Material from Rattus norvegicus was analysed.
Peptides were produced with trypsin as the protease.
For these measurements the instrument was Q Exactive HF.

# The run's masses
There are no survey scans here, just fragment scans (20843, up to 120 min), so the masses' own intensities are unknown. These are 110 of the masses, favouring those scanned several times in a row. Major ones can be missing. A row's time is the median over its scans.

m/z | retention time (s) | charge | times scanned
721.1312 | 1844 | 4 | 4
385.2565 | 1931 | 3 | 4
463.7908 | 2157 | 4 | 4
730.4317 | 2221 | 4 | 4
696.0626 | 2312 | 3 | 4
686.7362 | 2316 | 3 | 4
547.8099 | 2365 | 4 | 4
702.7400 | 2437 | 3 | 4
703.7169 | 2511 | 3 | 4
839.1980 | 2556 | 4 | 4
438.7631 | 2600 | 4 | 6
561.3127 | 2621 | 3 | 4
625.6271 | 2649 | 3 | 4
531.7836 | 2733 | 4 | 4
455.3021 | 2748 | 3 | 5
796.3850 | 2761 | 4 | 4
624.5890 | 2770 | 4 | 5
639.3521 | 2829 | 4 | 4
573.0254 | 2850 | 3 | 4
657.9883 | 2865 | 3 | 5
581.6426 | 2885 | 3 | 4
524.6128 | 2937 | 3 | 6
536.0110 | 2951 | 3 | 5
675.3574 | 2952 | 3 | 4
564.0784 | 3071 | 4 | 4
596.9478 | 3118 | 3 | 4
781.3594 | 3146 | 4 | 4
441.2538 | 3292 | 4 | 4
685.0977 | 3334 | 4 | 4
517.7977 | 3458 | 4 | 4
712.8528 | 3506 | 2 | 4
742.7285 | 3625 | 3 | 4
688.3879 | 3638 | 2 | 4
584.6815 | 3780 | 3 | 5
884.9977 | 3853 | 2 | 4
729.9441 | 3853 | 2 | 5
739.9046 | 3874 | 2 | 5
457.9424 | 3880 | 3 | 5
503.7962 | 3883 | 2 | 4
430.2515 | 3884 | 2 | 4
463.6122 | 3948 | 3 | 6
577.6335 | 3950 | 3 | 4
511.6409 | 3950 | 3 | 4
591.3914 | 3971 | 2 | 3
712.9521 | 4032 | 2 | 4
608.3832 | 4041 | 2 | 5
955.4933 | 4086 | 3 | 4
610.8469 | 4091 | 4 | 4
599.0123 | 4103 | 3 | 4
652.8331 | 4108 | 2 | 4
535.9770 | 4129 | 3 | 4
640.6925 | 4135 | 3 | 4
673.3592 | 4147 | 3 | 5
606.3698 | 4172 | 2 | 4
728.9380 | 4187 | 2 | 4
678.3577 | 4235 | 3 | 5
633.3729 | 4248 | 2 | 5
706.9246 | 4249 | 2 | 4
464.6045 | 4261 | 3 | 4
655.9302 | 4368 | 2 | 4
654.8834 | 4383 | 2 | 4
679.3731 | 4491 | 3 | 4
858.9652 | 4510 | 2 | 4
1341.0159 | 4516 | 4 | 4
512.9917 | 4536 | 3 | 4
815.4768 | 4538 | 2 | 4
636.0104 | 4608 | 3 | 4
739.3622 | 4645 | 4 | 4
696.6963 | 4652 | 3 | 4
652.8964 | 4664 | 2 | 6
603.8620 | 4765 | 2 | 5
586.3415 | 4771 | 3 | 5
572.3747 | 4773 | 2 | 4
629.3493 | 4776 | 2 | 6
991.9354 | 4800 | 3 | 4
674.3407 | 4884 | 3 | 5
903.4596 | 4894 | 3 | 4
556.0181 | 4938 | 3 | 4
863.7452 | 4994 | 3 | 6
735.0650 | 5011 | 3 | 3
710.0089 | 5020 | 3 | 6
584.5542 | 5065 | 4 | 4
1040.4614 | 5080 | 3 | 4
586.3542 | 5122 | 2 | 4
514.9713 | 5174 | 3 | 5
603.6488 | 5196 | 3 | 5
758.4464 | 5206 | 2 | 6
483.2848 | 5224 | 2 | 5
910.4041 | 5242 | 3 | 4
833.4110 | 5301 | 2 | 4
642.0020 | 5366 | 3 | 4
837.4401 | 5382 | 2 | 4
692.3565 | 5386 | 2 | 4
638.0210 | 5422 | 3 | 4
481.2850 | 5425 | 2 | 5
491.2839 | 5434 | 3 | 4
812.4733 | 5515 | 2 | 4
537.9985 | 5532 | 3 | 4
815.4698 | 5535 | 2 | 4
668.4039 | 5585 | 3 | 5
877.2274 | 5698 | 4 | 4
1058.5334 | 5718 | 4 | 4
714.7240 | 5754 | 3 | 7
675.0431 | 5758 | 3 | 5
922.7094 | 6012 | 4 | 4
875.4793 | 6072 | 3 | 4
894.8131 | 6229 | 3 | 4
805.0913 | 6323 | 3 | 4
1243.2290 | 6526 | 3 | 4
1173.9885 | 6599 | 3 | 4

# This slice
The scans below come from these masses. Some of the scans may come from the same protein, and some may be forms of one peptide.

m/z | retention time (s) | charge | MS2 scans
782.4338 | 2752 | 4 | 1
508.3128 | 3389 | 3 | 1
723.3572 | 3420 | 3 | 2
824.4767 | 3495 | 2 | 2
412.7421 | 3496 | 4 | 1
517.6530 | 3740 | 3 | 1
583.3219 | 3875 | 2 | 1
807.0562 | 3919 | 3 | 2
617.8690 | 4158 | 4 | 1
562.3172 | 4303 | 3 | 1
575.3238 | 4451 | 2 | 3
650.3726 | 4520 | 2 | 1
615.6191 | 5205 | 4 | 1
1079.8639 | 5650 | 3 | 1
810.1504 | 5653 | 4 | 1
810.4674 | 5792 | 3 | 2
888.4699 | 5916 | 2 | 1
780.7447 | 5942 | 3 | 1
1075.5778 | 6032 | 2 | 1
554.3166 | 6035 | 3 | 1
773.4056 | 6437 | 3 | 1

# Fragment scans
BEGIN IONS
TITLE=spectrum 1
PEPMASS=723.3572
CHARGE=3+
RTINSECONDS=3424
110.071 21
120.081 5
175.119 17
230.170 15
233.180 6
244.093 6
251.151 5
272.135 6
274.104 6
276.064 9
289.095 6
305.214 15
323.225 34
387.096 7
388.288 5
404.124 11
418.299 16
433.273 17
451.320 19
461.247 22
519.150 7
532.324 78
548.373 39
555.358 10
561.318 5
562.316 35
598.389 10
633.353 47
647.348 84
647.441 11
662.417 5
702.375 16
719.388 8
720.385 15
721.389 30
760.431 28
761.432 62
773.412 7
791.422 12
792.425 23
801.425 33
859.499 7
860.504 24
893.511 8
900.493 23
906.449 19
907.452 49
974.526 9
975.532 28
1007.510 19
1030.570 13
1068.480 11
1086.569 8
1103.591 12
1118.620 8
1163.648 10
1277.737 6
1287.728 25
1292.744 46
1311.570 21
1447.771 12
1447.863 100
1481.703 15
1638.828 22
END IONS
Candidate: (tmtpro)-QEASADC(cam)QDVISVTANR
Assignment confidence: 0.99
Peaks accounted for:
175.119: y1
272.135: y2-NH3
274.104: internal SAD
305.214: cleaved tag
404.124: internal DC(cam)Q
433.273: b1
461.247: y4
519.150: internal DC(cam)QD
562.316: b2
633.353: b3
647.348: y6
702.375: b4-H2O
720.385: b4
760.431: y7
773.412: b5-H2O
791.422: b5
859.499: y8
906.449: b6
974.526: y9

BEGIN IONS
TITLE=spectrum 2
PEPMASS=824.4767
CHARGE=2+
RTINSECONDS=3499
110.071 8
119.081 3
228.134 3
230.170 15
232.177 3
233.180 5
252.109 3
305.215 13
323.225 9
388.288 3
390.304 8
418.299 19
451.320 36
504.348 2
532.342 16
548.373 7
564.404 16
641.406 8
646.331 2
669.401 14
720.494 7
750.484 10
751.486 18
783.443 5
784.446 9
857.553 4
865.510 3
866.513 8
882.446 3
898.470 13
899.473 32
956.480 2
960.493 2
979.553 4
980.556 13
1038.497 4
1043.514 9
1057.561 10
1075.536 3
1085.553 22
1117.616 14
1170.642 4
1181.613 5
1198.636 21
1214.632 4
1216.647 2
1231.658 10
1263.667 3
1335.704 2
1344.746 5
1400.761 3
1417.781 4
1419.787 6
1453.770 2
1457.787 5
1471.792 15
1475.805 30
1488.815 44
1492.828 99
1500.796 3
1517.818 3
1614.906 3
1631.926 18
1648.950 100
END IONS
Candidate: (tmtpro)-LNHNDWIK(tmtpro)
Assignment confidence: 0.99
Peaks accounted for:
110.071: Imm-H
305.215: cleaved tag
390.304: a1
418.299: b1
451.320: y1
504.348: a2
532.342: b2
564.404: y2
641.406: a3
669.401: b3
750.484: y3
783.443: b4
865.510: y4
898.470: b5
979.553: y5

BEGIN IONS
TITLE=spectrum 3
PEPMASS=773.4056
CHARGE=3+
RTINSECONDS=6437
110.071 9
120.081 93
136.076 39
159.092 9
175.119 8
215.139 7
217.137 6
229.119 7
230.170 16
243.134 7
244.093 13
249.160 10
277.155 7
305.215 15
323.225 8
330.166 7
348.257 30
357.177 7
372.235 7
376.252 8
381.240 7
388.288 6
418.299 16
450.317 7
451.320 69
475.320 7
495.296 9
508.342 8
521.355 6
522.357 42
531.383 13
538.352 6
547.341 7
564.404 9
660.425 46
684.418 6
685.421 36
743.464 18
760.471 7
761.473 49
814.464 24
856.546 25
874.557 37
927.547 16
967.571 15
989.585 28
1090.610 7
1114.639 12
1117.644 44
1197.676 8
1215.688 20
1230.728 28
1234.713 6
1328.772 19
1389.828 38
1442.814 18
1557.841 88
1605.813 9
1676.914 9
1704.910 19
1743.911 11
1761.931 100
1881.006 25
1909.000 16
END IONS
Candidate: (tmtpro)-DK(tmtpro)DFTLNDFGFMIF
Assignment confidence: 0.99
Peaks accounted for:
120.081: Imm-F
305.215: cleaved tag
967.571: b3
1114.639: b4
1197.676: b5-H2O
1215.688: b5
1328.772: b6
1442.814: b7
1557.841: b8
1676.914: a9
1704.910: b9
1743.911: b10-H2O
1761.931: b10
1881.006: a11
1909.000: b11

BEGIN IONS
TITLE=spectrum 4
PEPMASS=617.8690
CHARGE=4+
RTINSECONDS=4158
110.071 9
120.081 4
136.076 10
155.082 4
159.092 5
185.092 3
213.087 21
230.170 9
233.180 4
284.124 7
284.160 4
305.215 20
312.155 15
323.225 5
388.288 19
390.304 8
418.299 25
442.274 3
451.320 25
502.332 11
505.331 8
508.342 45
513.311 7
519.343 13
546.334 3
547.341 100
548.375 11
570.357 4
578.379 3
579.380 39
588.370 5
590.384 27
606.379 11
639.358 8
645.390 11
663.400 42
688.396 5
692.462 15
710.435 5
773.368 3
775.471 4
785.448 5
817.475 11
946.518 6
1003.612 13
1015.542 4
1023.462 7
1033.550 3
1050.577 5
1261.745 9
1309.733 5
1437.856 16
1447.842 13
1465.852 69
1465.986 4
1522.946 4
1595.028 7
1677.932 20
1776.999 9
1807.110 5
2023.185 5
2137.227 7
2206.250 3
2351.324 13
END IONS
Candidate: (tmtpro)-LSTGPGESK(tmtpro)PDVLAGK(tmtpro)
Assignment confidence: 0.99
Peaks accounted for:
155.082: internal GP
185.092: internal PD-CO
213.087: internal PD
284.124: internal PGE
305.215: cleaved tag
312.155: internal PDV
390.304: a1
418.299: b1
451.320: y1
505.331: b2
508.342: y2
578.379: a3
579.380: y3
588.370: b3-H2O
606.379: b3
645.390: b4-H2O
663.400: b4
692.462: y4
817.475: b6
946.518: b7
1003.612: y7
1015.542: b8-H2O
1033.550: b8
1437.856: a9
1447.842: b9-H2O
1465.852: b9
1522.946: y9
1677.932: b11
1776.999: b12

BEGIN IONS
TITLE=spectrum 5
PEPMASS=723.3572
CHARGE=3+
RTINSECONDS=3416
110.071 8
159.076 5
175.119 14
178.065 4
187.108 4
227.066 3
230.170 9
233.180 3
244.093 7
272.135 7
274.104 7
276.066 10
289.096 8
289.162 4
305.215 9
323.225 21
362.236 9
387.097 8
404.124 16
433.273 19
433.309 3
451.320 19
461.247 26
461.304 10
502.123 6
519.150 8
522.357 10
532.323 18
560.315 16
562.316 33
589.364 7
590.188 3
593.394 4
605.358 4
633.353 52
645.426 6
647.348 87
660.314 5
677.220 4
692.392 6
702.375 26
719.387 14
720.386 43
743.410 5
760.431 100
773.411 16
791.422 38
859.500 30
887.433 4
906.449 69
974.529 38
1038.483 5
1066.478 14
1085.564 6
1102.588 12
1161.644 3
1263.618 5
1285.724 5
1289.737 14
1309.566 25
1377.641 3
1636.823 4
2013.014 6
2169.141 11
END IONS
The same precursor as scan 1 and at about the same time. Recurring here: scan 1's b5, b6, y1, y4, y6, y7, y8 and y9.
Candidate: (tmtpro)-QEASADC(cam)QDVISVTANR
Assignment confidence: 0.99
Peaks accounted for:
159.076: internal AS
175.119: y1
187.108: internal SV
244.093: internal QD
272.135: y2-NH3
274.104: internal SAD
276.066: internal DC(cam)
289.096: internal C(cam)Q
289.162: y2
305.215: cleaved tag
404.124: internal DC(cam)Q
433.273: b1
461.247: y4
519.150: internal DC(cam)QD
560.315: y5
562.316: b2
605.358: a3
633.353: b3
647.348: y6
692.392: a4
702.375: b4-H2O
720.386: b4
743.410: y7-NH3
760.431: y7
773.411: b5-H2O
791.422: b5
859.500: y8
906.449: b6
974.529: y9
1038.483: a7
1066.478: b7
1085.564: y10-NH3
1102.588: y10
1309.566: b9
1377.641: y12

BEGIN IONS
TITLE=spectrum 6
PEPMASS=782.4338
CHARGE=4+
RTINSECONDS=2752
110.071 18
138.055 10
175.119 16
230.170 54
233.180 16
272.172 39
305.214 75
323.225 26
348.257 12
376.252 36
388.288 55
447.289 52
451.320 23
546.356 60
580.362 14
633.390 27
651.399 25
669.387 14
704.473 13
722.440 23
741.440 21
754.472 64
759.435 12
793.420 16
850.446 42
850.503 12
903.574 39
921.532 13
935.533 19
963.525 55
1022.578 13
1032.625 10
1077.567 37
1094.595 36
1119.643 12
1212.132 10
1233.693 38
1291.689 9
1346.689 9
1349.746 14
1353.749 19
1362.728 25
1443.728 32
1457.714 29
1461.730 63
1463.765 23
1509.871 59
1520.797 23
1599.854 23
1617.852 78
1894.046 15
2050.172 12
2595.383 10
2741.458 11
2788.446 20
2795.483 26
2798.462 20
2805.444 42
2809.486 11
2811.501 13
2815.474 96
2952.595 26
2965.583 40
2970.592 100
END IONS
Candidate: (tmtpro)-AAVSC(cam)GLNK(tmtpro)PGTENSEAQK(tmtpro)PR
Assignment confidence: 0.99
Peaks accounted for:
175.119: y1
272.172: y2
305.214: cleaved tag
348.257: a1
376.252: b1
447.289: b2
546.356: b3
633.390: b4
704.473: y3
793.420: b5
850.446: b6
903.574: y5
935.533: a7
963.525: b7
1077.567: b8
1119.643: y7
1212.132: b18++
1233.693: y8
1362.728: y9
1463.765: y10
1509.871: b9
1520.797: y11
1599.854: y12-H2O
1617.852: y12
1894.046: b13
2050.172: y13
2952.595: b20

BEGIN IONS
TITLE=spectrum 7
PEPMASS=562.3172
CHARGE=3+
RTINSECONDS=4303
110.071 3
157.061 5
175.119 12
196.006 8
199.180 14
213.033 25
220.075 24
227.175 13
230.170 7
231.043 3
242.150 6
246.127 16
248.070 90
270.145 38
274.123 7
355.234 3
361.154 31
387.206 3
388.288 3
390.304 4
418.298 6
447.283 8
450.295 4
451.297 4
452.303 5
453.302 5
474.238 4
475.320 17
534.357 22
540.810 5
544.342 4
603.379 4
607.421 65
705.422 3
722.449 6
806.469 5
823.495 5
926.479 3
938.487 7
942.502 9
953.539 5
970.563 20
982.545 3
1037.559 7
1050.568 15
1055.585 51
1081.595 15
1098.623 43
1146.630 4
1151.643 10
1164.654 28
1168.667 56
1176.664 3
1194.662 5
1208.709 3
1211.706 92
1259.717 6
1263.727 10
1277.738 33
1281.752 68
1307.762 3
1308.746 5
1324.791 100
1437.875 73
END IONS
Candidate: SC(cam)LLLQFTDK(tmtpro)R
Assignment confidence: 0.99
Peaks accounted for:
175.119: y1
199.180: internal LL-CO
220.075: a2
227.175: internal LL
242.150: internal LQ
246.127: internal C(cam)L-CO
248.070: b2
274.123: internal C(cam)L
355.234: internal LLQ
361.154: b3
387.206: internal C(cam)LL
474.238: b4
540.810: y6-H2O++
607.421: y2
705.422: y3-NH3
722.449: y3
806.469: y4-NH3
823.495: y4
953.539: y5-NH3
970.563: y5
1081.595: y6-NH3
1098.623: y6
1211.706: y7
1307.762: y8-NH3
1324.791: y8
1437.875: y9

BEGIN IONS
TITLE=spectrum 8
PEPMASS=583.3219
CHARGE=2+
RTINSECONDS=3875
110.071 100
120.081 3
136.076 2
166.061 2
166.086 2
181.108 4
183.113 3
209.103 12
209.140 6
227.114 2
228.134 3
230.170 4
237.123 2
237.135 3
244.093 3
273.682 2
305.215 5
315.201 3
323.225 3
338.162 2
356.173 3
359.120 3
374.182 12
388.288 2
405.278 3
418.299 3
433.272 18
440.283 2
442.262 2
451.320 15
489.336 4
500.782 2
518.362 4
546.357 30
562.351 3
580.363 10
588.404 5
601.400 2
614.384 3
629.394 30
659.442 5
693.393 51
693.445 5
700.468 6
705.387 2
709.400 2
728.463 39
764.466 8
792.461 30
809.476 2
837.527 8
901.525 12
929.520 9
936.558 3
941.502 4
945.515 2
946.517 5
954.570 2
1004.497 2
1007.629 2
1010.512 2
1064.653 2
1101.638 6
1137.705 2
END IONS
Candidate: (tmtpro)-QLM(ox)VHAF
Assignment confidence: 0.99
Peaks accounted for:
110.071: Imm-H
120.081: Imm-F
166.086: y1
181.108: internal HA-CO
209.103: internal HA
209.140: internal VH-CO
237.123: y2
237.135: internal VH
305.215: cleaved tag
356.173: y3-H2O
374.182: y3
405.278: a1
433.272: b1
500.782: b6++
518.362: a2
546.357: b2
629.394: b3-CH4SO
693.393: b3
728.463: b4-CH4SO
764.466: a4
792.461: b4
901.525: a5
929.520: b5
936.558: b6-CH4SO

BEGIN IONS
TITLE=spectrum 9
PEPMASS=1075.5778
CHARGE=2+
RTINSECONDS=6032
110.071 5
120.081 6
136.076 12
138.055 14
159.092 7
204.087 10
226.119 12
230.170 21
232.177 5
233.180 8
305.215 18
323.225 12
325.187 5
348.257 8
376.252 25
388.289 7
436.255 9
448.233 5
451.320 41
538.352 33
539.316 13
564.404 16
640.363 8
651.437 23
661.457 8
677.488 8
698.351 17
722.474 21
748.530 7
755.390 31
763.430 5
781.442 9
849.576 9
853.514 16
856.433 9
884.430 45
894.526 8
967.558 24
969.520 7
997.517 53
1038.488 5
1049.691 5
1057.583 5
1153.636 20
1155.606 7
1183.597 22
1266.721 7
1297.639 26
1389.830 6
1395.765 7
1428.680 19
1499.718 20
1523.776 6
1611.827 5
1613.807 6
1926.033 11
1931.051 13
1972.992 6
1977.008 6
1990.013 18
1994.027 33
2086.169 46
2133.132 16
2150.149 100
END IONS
Candidate: (tmtpro)-AYTDELWNMALSK(tmtpro)
Assignment confidence: 0.99
Peaks accounted for:
136.076: Imm-Y
159.092: Imm-W
305.215: cleaved tag
348.257: a1
376.252: b1
451.320: y1
538.352: y2
539.316: b2
640.363: b3
651.437: y3
722.474: y4
755.390: b4
853.514: y5
856.433: a5
884.430: b5
967.558: y6
969.520: a6
997.517: b6
1153.636: y7
1155.606: a7
1183.597: b7
1266.721: y8
1297.639: b8
1395.765: y9
1428.680: b9
1499.718: b10
1611.827: y11
2150.149: precursor

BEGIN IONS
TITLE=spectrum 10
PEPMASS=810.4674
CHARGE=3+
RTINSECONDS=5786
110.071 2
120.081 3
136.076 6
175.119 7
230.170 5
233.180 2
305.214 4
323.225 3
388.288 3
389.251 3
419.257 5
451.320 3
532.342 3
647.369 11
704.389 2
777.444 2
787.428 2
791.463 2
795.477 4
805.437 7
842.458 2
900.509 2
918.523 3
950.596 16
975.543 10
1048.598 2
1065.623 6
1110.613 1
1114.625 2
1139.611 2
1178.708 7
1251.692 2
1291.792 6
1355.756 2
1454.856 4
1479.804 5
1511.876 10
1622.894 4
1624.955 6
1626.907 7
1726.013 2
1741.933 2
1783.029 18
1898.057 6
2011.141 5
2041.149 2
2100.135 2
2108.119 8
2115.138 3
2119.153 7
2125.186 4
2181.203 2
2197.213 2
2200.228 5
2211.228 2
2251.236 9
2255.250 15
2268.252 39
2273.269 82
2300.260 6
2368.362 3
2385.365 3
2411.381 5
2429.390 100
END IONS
Candidate: (tmtpro)-NLDGTLGYLLDK(tmtpro)ETLR
Assignment confidence: 0.99
Peaks accounted for:
136.076: Imm-Y
175.119: y1
305.214: cleaved tag
389.251: y3
419.257: b1
532.342: b2
647.369: b3
704.389: b4
777.444: a5
787.428: b5-H2O
805.437: b5
900.509: b6-H2O
918.523: b6
950.596: y5
975.543: b7
1048.598: y6-NH3
1065.623: y6
1178.708: y7
1251.692: b9
1291.792: y8
1454.856: y9
1479.804: b11
1511.876: y10
1624.955: y11
1726.013: y12
1783.029: y13
1898.057: y14
2011.141: y15
2041.149: b13
2125.186: b14-NH3
2429.390: precursor

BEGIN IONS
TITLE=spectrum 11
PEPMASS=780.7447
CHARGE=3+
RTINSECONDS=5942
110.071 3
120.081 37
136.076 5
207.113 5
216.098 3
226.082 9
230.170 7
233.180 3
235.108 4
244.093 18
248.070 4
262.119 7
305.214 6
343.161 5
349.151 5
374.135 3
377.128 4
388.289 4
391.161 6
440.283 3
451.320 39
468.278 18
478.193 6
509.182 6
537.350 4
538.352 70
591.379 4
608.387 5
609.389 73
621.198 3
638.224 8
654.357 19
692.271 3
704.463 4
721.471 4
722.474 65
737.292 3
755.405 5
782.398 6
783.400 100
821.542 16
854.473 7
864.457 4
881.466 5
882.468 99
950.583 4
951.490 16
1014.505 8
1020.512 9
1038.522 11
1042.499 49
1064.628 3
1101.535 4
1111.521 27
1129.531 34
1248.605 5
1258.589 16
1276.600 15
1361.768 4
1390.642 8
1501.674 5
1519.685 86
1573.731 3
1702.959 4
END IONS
Candidate: (tmtpro)-YWEVC(cam)SFNEVLASK(tmtpro)
Assignment confidence: 0.99
Peaks accounted for:
120.081: Imm-F
136.076: Imm-Y
207.113: internal SF-CO
216.098: internal NE-CO
226.082: internal NE-H2O
235.108: internal SF
244.093: internal NE
248.070: internal C(cam)S
262.119: internal FN
305.214: cleaved tag
343.161: internal NEV
349.151: internal SFN
391.161: internal FNE
440.283: a1
451.320: y1
468.278: b1
478.193: internal SFNE
509.182: internal C(cam)SFN
538.352: y2
591.379: y3-H2O
609.389: y3
654.357: b2
704.463: y4-H2O
722.474: y4
755.405: a3
783.400: b3
821.542: y5
854.473: a4
864.457: b4-H2O
882.468: b4
950.583: y6
1014.505: a5
1042.499: b5
1064.628: y7
1101.535: a6
1111.521: b6-H2O
1129.531: b6
1248.605: a7
1258.589: b7-H2O
1276.600: b7
1390.642: b8
1501.674: b9-H2O
1519.685: b9

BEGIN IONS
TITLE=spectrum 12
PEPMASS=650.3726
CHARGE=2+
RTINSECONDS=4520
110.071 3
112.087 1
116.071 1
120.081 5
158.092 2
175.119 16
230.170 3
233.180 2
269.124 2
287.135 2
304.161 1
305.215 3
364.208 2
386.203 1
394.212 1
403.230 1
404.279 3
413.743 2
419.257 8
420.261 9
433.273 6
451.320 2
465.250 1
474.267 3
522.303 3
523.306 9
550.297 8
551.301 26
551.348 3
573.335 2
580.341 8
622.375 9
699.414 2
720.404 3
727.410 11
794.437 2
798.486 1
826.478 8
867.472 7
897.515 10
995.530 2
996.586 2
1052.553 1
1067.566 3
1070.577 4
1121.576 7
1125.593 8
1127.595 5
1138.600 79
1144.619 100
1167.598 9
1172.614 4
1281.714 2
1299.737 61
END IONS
Candidate: (tmtpro)-QFFVAVER
Assignment confidence: 0.99
Peaks accounted for:
112.087: Imm-R-NH3
120.081: Imm-F
158.092: y1-NH3
175.119: y1
287.135: y2-NH3
304.161: y2
305.215: cleaved tag
386.203: y3-NH3
403.230: y3
433.273: b1
474.267: y4
573.335: y5
580.341: b2
699.414: a3
720.404: y6
727.410: b3
798.486: a4
826.478: b4
867.472: y7
897.515: b5
996.586: b6
1299.737: precursor

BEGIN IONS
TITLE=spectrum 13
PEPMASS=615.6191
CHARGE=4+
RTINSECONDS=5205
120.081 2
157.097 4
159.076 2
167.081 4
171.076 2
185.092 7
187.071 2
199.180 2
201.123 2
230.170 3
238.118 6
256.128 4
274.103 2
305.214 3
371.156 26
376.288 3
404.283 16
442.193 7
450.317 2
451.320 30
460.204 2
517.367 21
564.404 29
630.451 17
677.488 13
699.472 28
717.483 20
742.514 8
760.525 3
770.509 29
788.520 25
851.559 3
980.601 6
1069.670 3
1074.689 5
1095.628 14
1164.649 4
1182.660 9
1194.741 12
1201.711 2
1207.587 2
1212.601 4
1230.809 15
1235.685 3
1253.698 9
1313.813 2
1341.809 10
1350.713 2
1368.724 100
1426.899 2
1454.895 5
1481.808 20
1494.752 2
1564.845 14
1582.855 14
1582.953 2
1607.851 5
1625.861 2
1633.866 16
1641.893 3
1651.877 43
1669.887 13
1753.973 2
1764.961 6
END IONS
Candidate: (tmtpro)-NK(tmtpro)EDSADITSILLK(tmtpro)
Assignment confidence: 0.99
Peaks accounted for:
159.076: internal SA
187.071: internal AD
201.123: internal SI
274.103: internal DSA
305.214: cleaved tag
451.320: y1
564.404: y2
677.488: y3
851.559: b2
980.601: b3
1095.628: b4
1164.649: b5-H2O
1182.660: b5
1235.685: b6-H2O
1253.698: b6
1350.713: b7-H2O
1368.724: b7
1481.808: b8
1564.845: b9-H2O
1582.855: b9
1641.893: a10
1651.877: b10-H2O
1669.887: b10
1764.961: b11-H2O

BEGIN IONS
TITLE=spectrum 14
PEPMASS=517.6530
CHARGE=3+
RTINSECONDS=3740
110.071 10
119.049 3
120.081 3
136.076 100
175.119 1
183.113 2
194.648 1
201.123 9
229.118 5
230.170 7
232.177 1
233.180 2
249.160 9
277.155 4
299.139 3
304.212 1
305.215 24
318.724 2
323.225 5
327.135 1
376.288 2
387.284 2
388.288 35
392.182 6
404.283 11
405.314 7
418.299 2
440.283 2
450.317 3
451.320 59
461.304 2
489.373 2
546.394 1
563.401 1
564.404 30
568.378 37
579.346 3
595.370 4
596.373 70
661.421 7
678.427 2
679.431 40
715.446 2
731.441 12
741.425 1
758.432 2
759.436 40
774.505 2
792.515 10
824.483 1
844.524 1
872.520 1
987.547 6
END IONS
Candidate: K(tmtpro)YYLDLK(tmtpro)
Assignment confidence: 0.80
Lower-ranked matches: another sequence or form (prob. 0.20)
Peaks accounted for:
136.076: Imm-Y
201.123: internal LD-CO
229.118: internal LD
249.160: internal YL-CO
277.155: internal YL
299.139: internal YY-CO
305.215: cleaved tag
327.135: internal YY
392.182: internal YLD
405.314: a1
451.320: y1
546.394: y2-H2O
564.404: y2
568.378: a2
579.346: b2-NH3
596.373: b2
661.421: y3-H2O
679.431: y3
731.441: a3
741.425: b3-H2O
759.436: b3
774.505: y4-H2O
792.515: y4
844.524: a4
872.520: b4
987.547: b5

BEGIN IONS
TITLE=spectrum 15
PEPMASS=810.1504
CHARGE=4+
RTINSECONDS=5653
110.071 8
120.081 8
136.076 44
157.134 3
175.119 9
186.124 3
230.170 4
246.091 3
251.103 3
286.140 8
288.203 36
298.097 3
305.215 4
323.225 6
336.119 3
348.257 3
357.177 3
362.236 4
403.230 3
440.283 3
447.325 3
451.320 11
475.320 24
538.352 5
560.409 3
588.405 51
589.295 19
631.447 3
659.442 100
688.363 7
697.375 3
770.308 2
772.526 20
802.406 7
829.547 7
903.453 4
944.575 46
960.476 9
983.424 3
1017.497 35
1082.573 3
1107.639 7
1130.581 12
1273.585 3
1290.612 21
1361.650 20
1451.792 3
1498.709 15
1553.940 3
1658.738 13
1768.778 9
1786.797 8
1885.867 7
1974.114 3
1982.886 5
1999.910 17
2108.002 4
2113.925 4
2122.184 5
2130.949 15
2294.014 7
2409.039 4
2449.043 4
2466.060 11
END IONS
Candidate: (tmtpro)-GLLALGDYMNVQC(cam)HAC(cam)IGGTNVGEDIR
Assignment confidence: 0.99
Peaks accounted for:
110.071: Imm-H
136.076: Imm-Y
175.119: y1
246.091: internal MN
286.140: internal LGD
288.203: y2
298.097: internal C(cam)H
305.215: cleaved tag
336.119: internal GDY
357.177: internal ALGD
362.236: b1
403.230: y3
447.325: a2
475.320: b2
560.409: a3
588.405: b3
589.295: y5
631.447: a4
659.442: b4
688.363: y6
772.526: b5
802.406: y7
829.547: b6
903.453: y8
944.575: b7
960.476: y9
1017.497: y10
1107.639: b8
1130.581: y11
1273.585: y12-NH3
1290.612: y12
1361.650: y13
1451.792: b11
1498.709: y14
1658.738: y15
1768.778: y16-H2O
1786.797: y16
1885.867: y17
1982.886: y18-NH3
1999.910: y18
2108.002: b16
2113.925: y19-NH3
2130.949: y19
2294.014: y20
2409.039: y21
2449.043: y22-NH3
2466.060: y22

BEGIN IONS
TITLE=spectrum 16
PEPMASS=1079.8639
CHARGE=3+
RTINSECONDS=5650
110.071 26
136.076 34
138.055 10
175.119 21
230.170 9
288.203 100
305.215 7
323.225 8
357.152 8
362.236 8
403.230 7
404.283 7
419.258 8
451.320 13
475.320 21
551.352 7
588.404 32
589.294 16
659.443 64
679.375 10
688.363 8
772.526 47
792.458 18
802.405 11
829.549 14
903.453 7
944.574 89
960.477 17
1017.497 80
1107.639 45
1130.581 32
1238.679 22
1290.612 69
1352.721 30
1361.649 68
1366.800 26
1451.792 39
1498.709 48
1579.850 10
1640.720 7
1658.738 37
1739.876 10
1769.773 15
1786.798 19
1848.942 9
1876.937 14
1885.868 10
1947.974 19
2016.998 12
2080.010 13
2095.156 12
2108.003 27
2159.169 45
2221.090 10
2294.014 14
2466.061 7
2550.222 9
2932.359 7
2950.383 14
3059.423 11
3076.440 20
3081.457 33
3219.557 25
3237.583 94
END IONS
The same neutral mass as scan 15, in a different charge state and at about the same time. Shared peaks include that scan's y12, y13, y14, y15, y16, y17, y20 and y22.
Candidate: (tmtpro)-GLLALGDYMNVQC(cam)HAC(cam)IGGTNVGEDIR
Assignment confidence: 0.99
Peaks accounted for:
110.071: Imm-H
136.076: Imm-Y
175.119: y1
288.203: y2
305.215: cleaved tag
362.236: b1
403.230: y3
475.320: b2
588.404: b3
589.294: y5
659.443: b4
688.363: y6
772.526: b5
802.405: y7
829.549: b6
903.453: y8
944.574: b7
960.477: y9
1017.497: y10
1107.639: b8
1130.581: y11
1238.679: b9
1290.612: y12
1352.721: b10
1361.649: y13
1451.792: b11
1498.709: y14
1579.850: b12
1640.720: y15-H2O
1658.738: y15
1739.876: b13
1769.773: y16-NH3
1786.798: y16
1848.942: a14
1876.937: b14
1885.868: y17
1947.974: b15
2080.010: a16
2108.003: b16
2221.090: b17
2294.014: y20
2466.061: y22
2550.222: b21
2932.359: b25-H2O
2950.383: b25
3237.583: precursor

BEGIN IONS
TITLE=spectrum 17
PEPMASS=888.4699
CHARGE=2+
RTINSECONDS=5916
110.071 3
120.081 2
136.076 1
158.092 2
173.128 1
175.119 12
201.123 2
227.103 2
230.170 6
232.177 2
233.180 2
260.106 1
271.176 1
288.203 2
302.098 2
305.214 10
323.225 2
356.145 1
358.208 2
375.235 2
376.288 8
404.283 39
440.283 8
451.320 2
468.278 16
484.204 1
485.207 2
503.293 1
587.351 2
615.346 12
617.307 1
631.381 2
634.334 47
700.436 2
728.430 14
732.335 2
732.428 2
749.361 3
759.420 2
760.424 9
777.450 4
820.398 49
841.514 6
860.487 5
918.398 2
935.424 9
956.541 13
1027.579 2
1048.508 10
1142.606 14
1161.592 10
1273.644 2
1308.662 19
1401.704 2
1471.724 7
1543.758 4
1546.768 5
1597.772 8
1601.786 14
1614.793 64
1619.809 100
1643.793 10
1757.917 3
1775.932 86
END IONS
Candidate: (tmtpro)-YFLLDADMQSLR
Assignment confidence: 0.99
Peaks accounted for:
120.081: Imm-F
136.076: Imm-Y
158.092: y1-NH3
173.128: internal SL-CO
175.119: y1
201.123: internal SL
260.106: internal MQ
271.176: y2-NH3
288.203: y2
302.098: internal DAD
305.214: cleaved tag
358.208: y3-NH3
375.235: y3
440.283: a1
468.278: b1
503.293: y4
587.351: a2
615.346: b2
617.307: y5-NH3
634.334: y5
700.436: a3
728.430: b3
732.335: y6-NH3
749.361: y6
820.398: y7
841.514: b4
918.398: y8-NH3
935.424: y8
956.541: b5
1027.579: b6
1048.508: y9
1142.606: b7
1161.592: y10
1273.644: b8
1308.662: y11
1401.704: b9
1775.932: precursor

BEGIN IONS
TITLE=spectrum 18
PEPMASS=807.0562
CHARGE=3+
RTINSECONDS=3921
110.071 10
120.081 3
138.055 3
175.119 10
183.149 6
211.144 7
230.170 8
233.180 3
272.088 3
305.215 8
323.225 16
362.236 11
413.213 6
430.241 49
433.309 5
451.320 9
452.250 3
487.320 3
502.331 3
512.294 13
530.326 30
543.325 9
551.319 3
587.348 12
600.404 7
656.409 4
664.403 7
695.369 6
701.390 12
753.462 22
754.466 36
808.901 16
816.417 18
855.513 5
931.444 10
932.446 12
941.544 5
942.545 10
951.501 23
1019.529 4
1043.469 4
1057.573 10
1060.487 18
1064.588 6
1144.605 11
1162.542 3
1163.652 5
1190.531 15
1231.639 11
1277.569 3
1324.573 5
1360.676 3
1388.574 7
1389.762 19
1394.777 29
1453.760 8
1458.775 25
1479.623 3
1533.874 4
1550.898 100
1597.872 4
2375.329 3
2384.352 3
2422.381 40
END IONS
Candidate: (tmtpro)-GPAGNDDEESSDSTPLLPSAR
Assignment confidence: 0.99
Peaks accounted for:
175.119: y1
305.215: cleaved tag
362.236: b1
413.213: y4-NH3
430.241: y4
502.331: a3
530.326: b3
543.325: y5
587.348: b4
656.409: y6
701.390: b5
753.462: y7
816.417: b6
931.444: b7
932.446: b7 13C
941.544: y9
1043.469: b8-NH3
1060.487: b8

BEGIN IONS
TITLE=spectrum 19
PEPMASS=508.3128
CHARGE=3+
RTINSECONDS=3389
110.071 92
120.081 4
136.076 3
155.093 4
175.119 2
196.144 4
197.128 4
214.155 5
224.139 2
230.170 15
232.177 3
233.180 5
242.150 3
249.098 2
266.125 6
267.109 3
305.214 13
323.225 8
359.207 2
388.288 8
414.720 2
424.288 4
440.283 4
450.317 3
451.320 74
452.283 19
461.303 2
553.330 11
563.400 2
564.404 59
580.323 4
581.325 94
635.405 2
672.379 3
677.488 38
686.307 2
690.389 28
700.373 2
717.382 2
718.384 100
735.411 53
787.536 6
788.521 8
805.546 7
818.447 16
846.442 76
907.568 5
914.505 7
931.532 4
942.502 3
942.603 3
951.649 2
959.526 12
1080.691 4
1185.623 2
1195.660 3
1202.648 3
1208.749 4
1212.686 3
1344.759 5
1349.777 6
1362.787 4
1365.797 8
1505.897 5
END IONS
Candidate: (tmtpro)-FEHQLIK(tmtpro)
Assignment confidence: 0.99
Peaks accounted for:
110.071: Imm-H
120.081: Imm-F
214.155: internal QL-CO
242.150: internal QL
249.098: internal EH-H2O
266.125: internal HQ
267.109: internal EH
305.214: cleaved tag
414.720: b4-H2O++
424.288: a1
451.320: y1
452.283: b1
553.330: a2
564.404: y2
581.325: b2
677.488: y3
690.389: a3
700.373: b3-H2O
718.384: b3
787.536: y4-H2O
788.521: y4-NH3
805.546: y4
818.447: a4
846.442: b4
931.532: a5
942.502: b5-NH3
942.603: y5
959.526: b5

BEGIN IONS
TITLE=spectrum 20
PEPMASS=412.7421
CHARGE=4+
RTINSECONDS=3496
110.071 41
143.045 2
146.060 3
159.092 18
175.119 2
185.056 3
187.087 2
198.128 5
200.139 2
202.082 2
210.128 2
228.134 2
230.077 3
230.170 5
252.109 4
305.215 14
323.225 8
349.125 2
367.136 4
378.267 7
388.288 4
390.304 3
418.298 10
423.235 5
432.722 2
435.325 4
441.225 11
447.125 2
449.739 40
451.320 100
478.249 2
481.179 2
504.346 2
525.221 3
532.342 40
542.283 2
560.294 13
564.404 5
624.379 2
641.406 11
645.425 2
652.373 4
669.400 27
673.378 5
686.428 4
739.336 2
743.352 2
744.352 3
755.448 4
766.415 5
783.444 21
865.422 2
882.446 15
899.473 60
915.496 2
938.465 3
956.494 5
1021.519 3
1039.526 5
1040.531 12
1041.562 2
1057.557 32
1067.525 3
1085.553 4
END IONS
The same neutral mass as scan 2, in a different charge state and at about the same time. The peaks in common include that scan's b1, b2, b3, b4, y1 and y2.
Candidate: (tmtpro)-LNHNDWIK(tmtpro)
Assignment confidence: 0.99
Peaks accounted for:
110.071: Imm-H
159.092: Imm-W
202.082: internal ND-CO
230.077: internal ND
252.109: internal NH
305.215: cleaved tag
367.136: internal HND
390.304: a1
418.298: b1
441.225: b5-NH3++
449.739: b5++
451.320: y1
481.179: internal NHND
504.346: a2
532.342: b2
564.404: y2
641.406: a3
652.373: b3-NH3
669.400: b3
755.448: a4
766.415: b4-NH3
783.444: b4
1067.525: b6-NH3

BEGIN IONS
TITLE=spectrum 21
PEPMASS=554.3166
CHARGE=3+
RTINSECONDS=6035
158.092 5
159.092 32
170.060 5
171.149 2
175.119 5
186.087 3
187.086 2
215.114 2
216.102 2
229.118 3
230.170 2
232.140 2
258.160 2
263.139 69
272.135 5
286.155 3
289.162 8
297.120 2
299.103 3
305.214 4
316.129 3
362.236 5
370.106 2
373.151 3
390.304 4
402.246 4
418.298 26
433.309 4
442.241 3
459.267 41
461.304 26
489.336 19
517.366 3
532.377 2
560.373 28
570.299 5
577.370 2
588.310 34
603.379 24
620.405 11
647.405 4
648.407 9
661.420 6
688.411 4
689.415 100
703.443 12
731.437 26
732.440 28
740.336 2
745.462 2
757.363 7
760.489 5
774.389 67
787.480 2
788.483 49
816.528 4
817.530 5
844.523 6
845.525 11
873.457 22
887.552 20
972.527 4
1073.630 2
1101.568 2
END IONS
Candidate: (tmtpro)-GVVEVVWEGLGGR
Assignment confidence: 0.99
Peaks accounted for:
158.092: y1-NH3
159.092: Imm-W
175.119: y1
215.114: y2-NH3
229.118: internal VE
232.140: y2
258.160: internal VW-CO
272.135: y3-NH3
286.155: internal VW
289.162: y3
305.214: cleaved tag
316.129: internal WE
362.236: b1
373.151: internal WEG
402.246: y4
433.309: a2
442.241: y5-NH3
459.267: y5
461.304: b2
532.377: a3
560.373: b3
570.299: y6-H2O
588.310: y6
661.420: a4
689.415: b4
757.363: y7-NH3
760.489: a5
774.389: y7
788.483: b5
873.457: y8
887.552: b6
972.527: y9
1073.630: b7
1101.568: y10

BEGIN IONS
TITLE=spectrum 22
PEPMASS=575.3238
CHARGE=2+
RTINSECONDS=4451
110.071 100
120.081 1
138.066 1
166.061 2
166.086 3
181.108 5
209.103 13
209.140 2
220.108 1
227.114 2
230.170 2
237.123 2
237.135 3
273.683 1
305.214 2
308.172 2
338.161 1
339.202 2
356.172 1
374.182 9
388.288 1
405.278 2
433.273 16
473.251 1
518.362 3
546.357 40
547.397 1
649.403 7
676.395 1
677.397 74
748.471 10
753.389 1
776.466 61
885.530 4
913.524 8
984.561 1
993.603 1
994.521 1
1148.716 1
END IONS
Relative to scan 8, this peptide measures about 16.00 Da lighter. The peaks in common include scan 8's b1, b2, y1, y2 and y3. Moved by the same mass: that scan's b3 to 677.397, b4 to 776.466, b5 to 913.524.
Candidate: (tmtpro)-QLMVHAF
Assignment confidence: 0.99
Peaks accounted for:
110.071: Imm-H
120.081: Imm-F
166.086: y1
181.108: internal HA-CO
209.103: internal HA
209.140: internal VH-CO
237.123: y2
237.135: internal VH
305.214: cleaved tag
308.172: internal VHA
356.172: y3-H2O
374.182: y3
405.278: a1
433.273: b1
473.251: y4
518.362: a2
546.357: b2
649.403: a3
677.397: b3
748.471: a4
776.466: b4
885.530: a5
913.524: b5
984.561: b6

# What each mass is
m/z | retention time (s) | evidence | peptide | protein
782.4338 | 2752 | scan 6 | (tmtpro)-AAVSC(cam)GLNK(tmtpro)PGTENSEAQK(tmtpro)PR | Plcl2
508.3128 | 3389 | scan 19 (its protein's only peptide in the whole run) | (tmtpro)-FEHQLIK(tmtpro) | Gtf3c4 (rests on one peptide)
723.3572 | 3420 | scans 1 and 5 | (tmtpro)-QEASADC(cam)QDVISVTANR | Hace1
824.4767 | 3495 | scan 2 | (tmtpro)-LNHNDWIK(tmtpro) | Atp6v1c1
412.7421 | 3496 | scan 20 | (tmtpro)-LNHNDWIK(tmtpro) | Atp6v1c1
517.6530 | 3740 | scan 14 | K(tmtpro)YYLDLK(tmtpro) (uncertain) | Purb, if the peptide is right
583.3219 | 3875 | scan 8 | (tmtpro)-QLM(ox)VHAF | Map2k1
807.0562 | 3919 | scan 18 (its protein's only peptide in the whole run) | (tmtpro)-GPAGNDDEESSDSTPLLPSAR | Slc17a5 (rests on one peptide)
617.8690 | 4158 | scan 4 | (tmtpro)-LSTGPGESK(tmtpro)PDVLAGK(tmtpro) | Hace1
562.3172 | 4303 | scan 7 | SC(cam)LLLQFTDK(tmtpro)R | Rab2a
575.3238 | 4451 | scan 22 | (tmtpro)-QLMVHAF | Map2k1
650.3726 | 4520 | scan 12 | (tmtpro)-QFFVAVER | Eif4a3
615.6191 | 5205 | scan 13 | (tmtpro)-NK(tmtpro)EDSADITSILLK(tmtpro) | Hace1
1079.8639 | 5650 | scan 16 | (tmtpro)-GLLALGDYMNVQC(cam)HAC(cam)IGGTNVGEDIR | Eif4a3
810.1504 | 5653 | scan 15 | (tmtpro)-GLLALGDYMNVQC(cam)HAC(cam)IGGTNVGEDIR | Eif4a3
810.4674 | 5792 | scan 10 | (tmtpro)-NLDGTLGYLLDK(tmtpro)ETLR | Zer1
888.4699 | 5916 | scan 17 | (tmtpro)-YFLLDADMQSLR | Plcl2
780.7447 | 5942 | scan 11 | (tmtpro)-YWEVC(cam)SFNEVLASK(tmtpro) | Plcl2
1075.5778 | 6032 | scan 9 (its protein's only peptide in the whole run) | (tmtpro)-AYTDELWNMALSK(tmtpro) | Exoc6 (rests on one peptide)
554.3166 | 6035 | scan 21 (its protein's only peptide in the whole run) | (tmtpro)-GVVEVVWEGLGGR | Palm3 (rests on one peptide)
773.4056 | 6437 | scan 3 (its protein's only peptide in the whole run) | (tmtpro)-DK(tmtpro)DFTLNDFGFMIF | Hmgcs1 (rests on one peptide)

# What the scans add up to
- Scans 1, 4, 5 and 13: 3 peptides of E3 ubiquitin-protein ligase HACE1 (Hace1, D3ZBM7). These scans cover residues 381-394 and 419-451 of its 909 residues.
- Scans 6, 11 and 17: 3 peptides of Phosphoinositide phospholipase C (Plcl2, F1M324). These scans cover residues 163-174, 643-656 and 1092-1112 of its 1128 residues.
- Scans 12, 15 and 16: 2 peptides of Eukaryotic initiation factor 4A-III (Eif4a3, Q3B8Q2). These scans cover residues 125-151 and 253-260 of its 411 residues.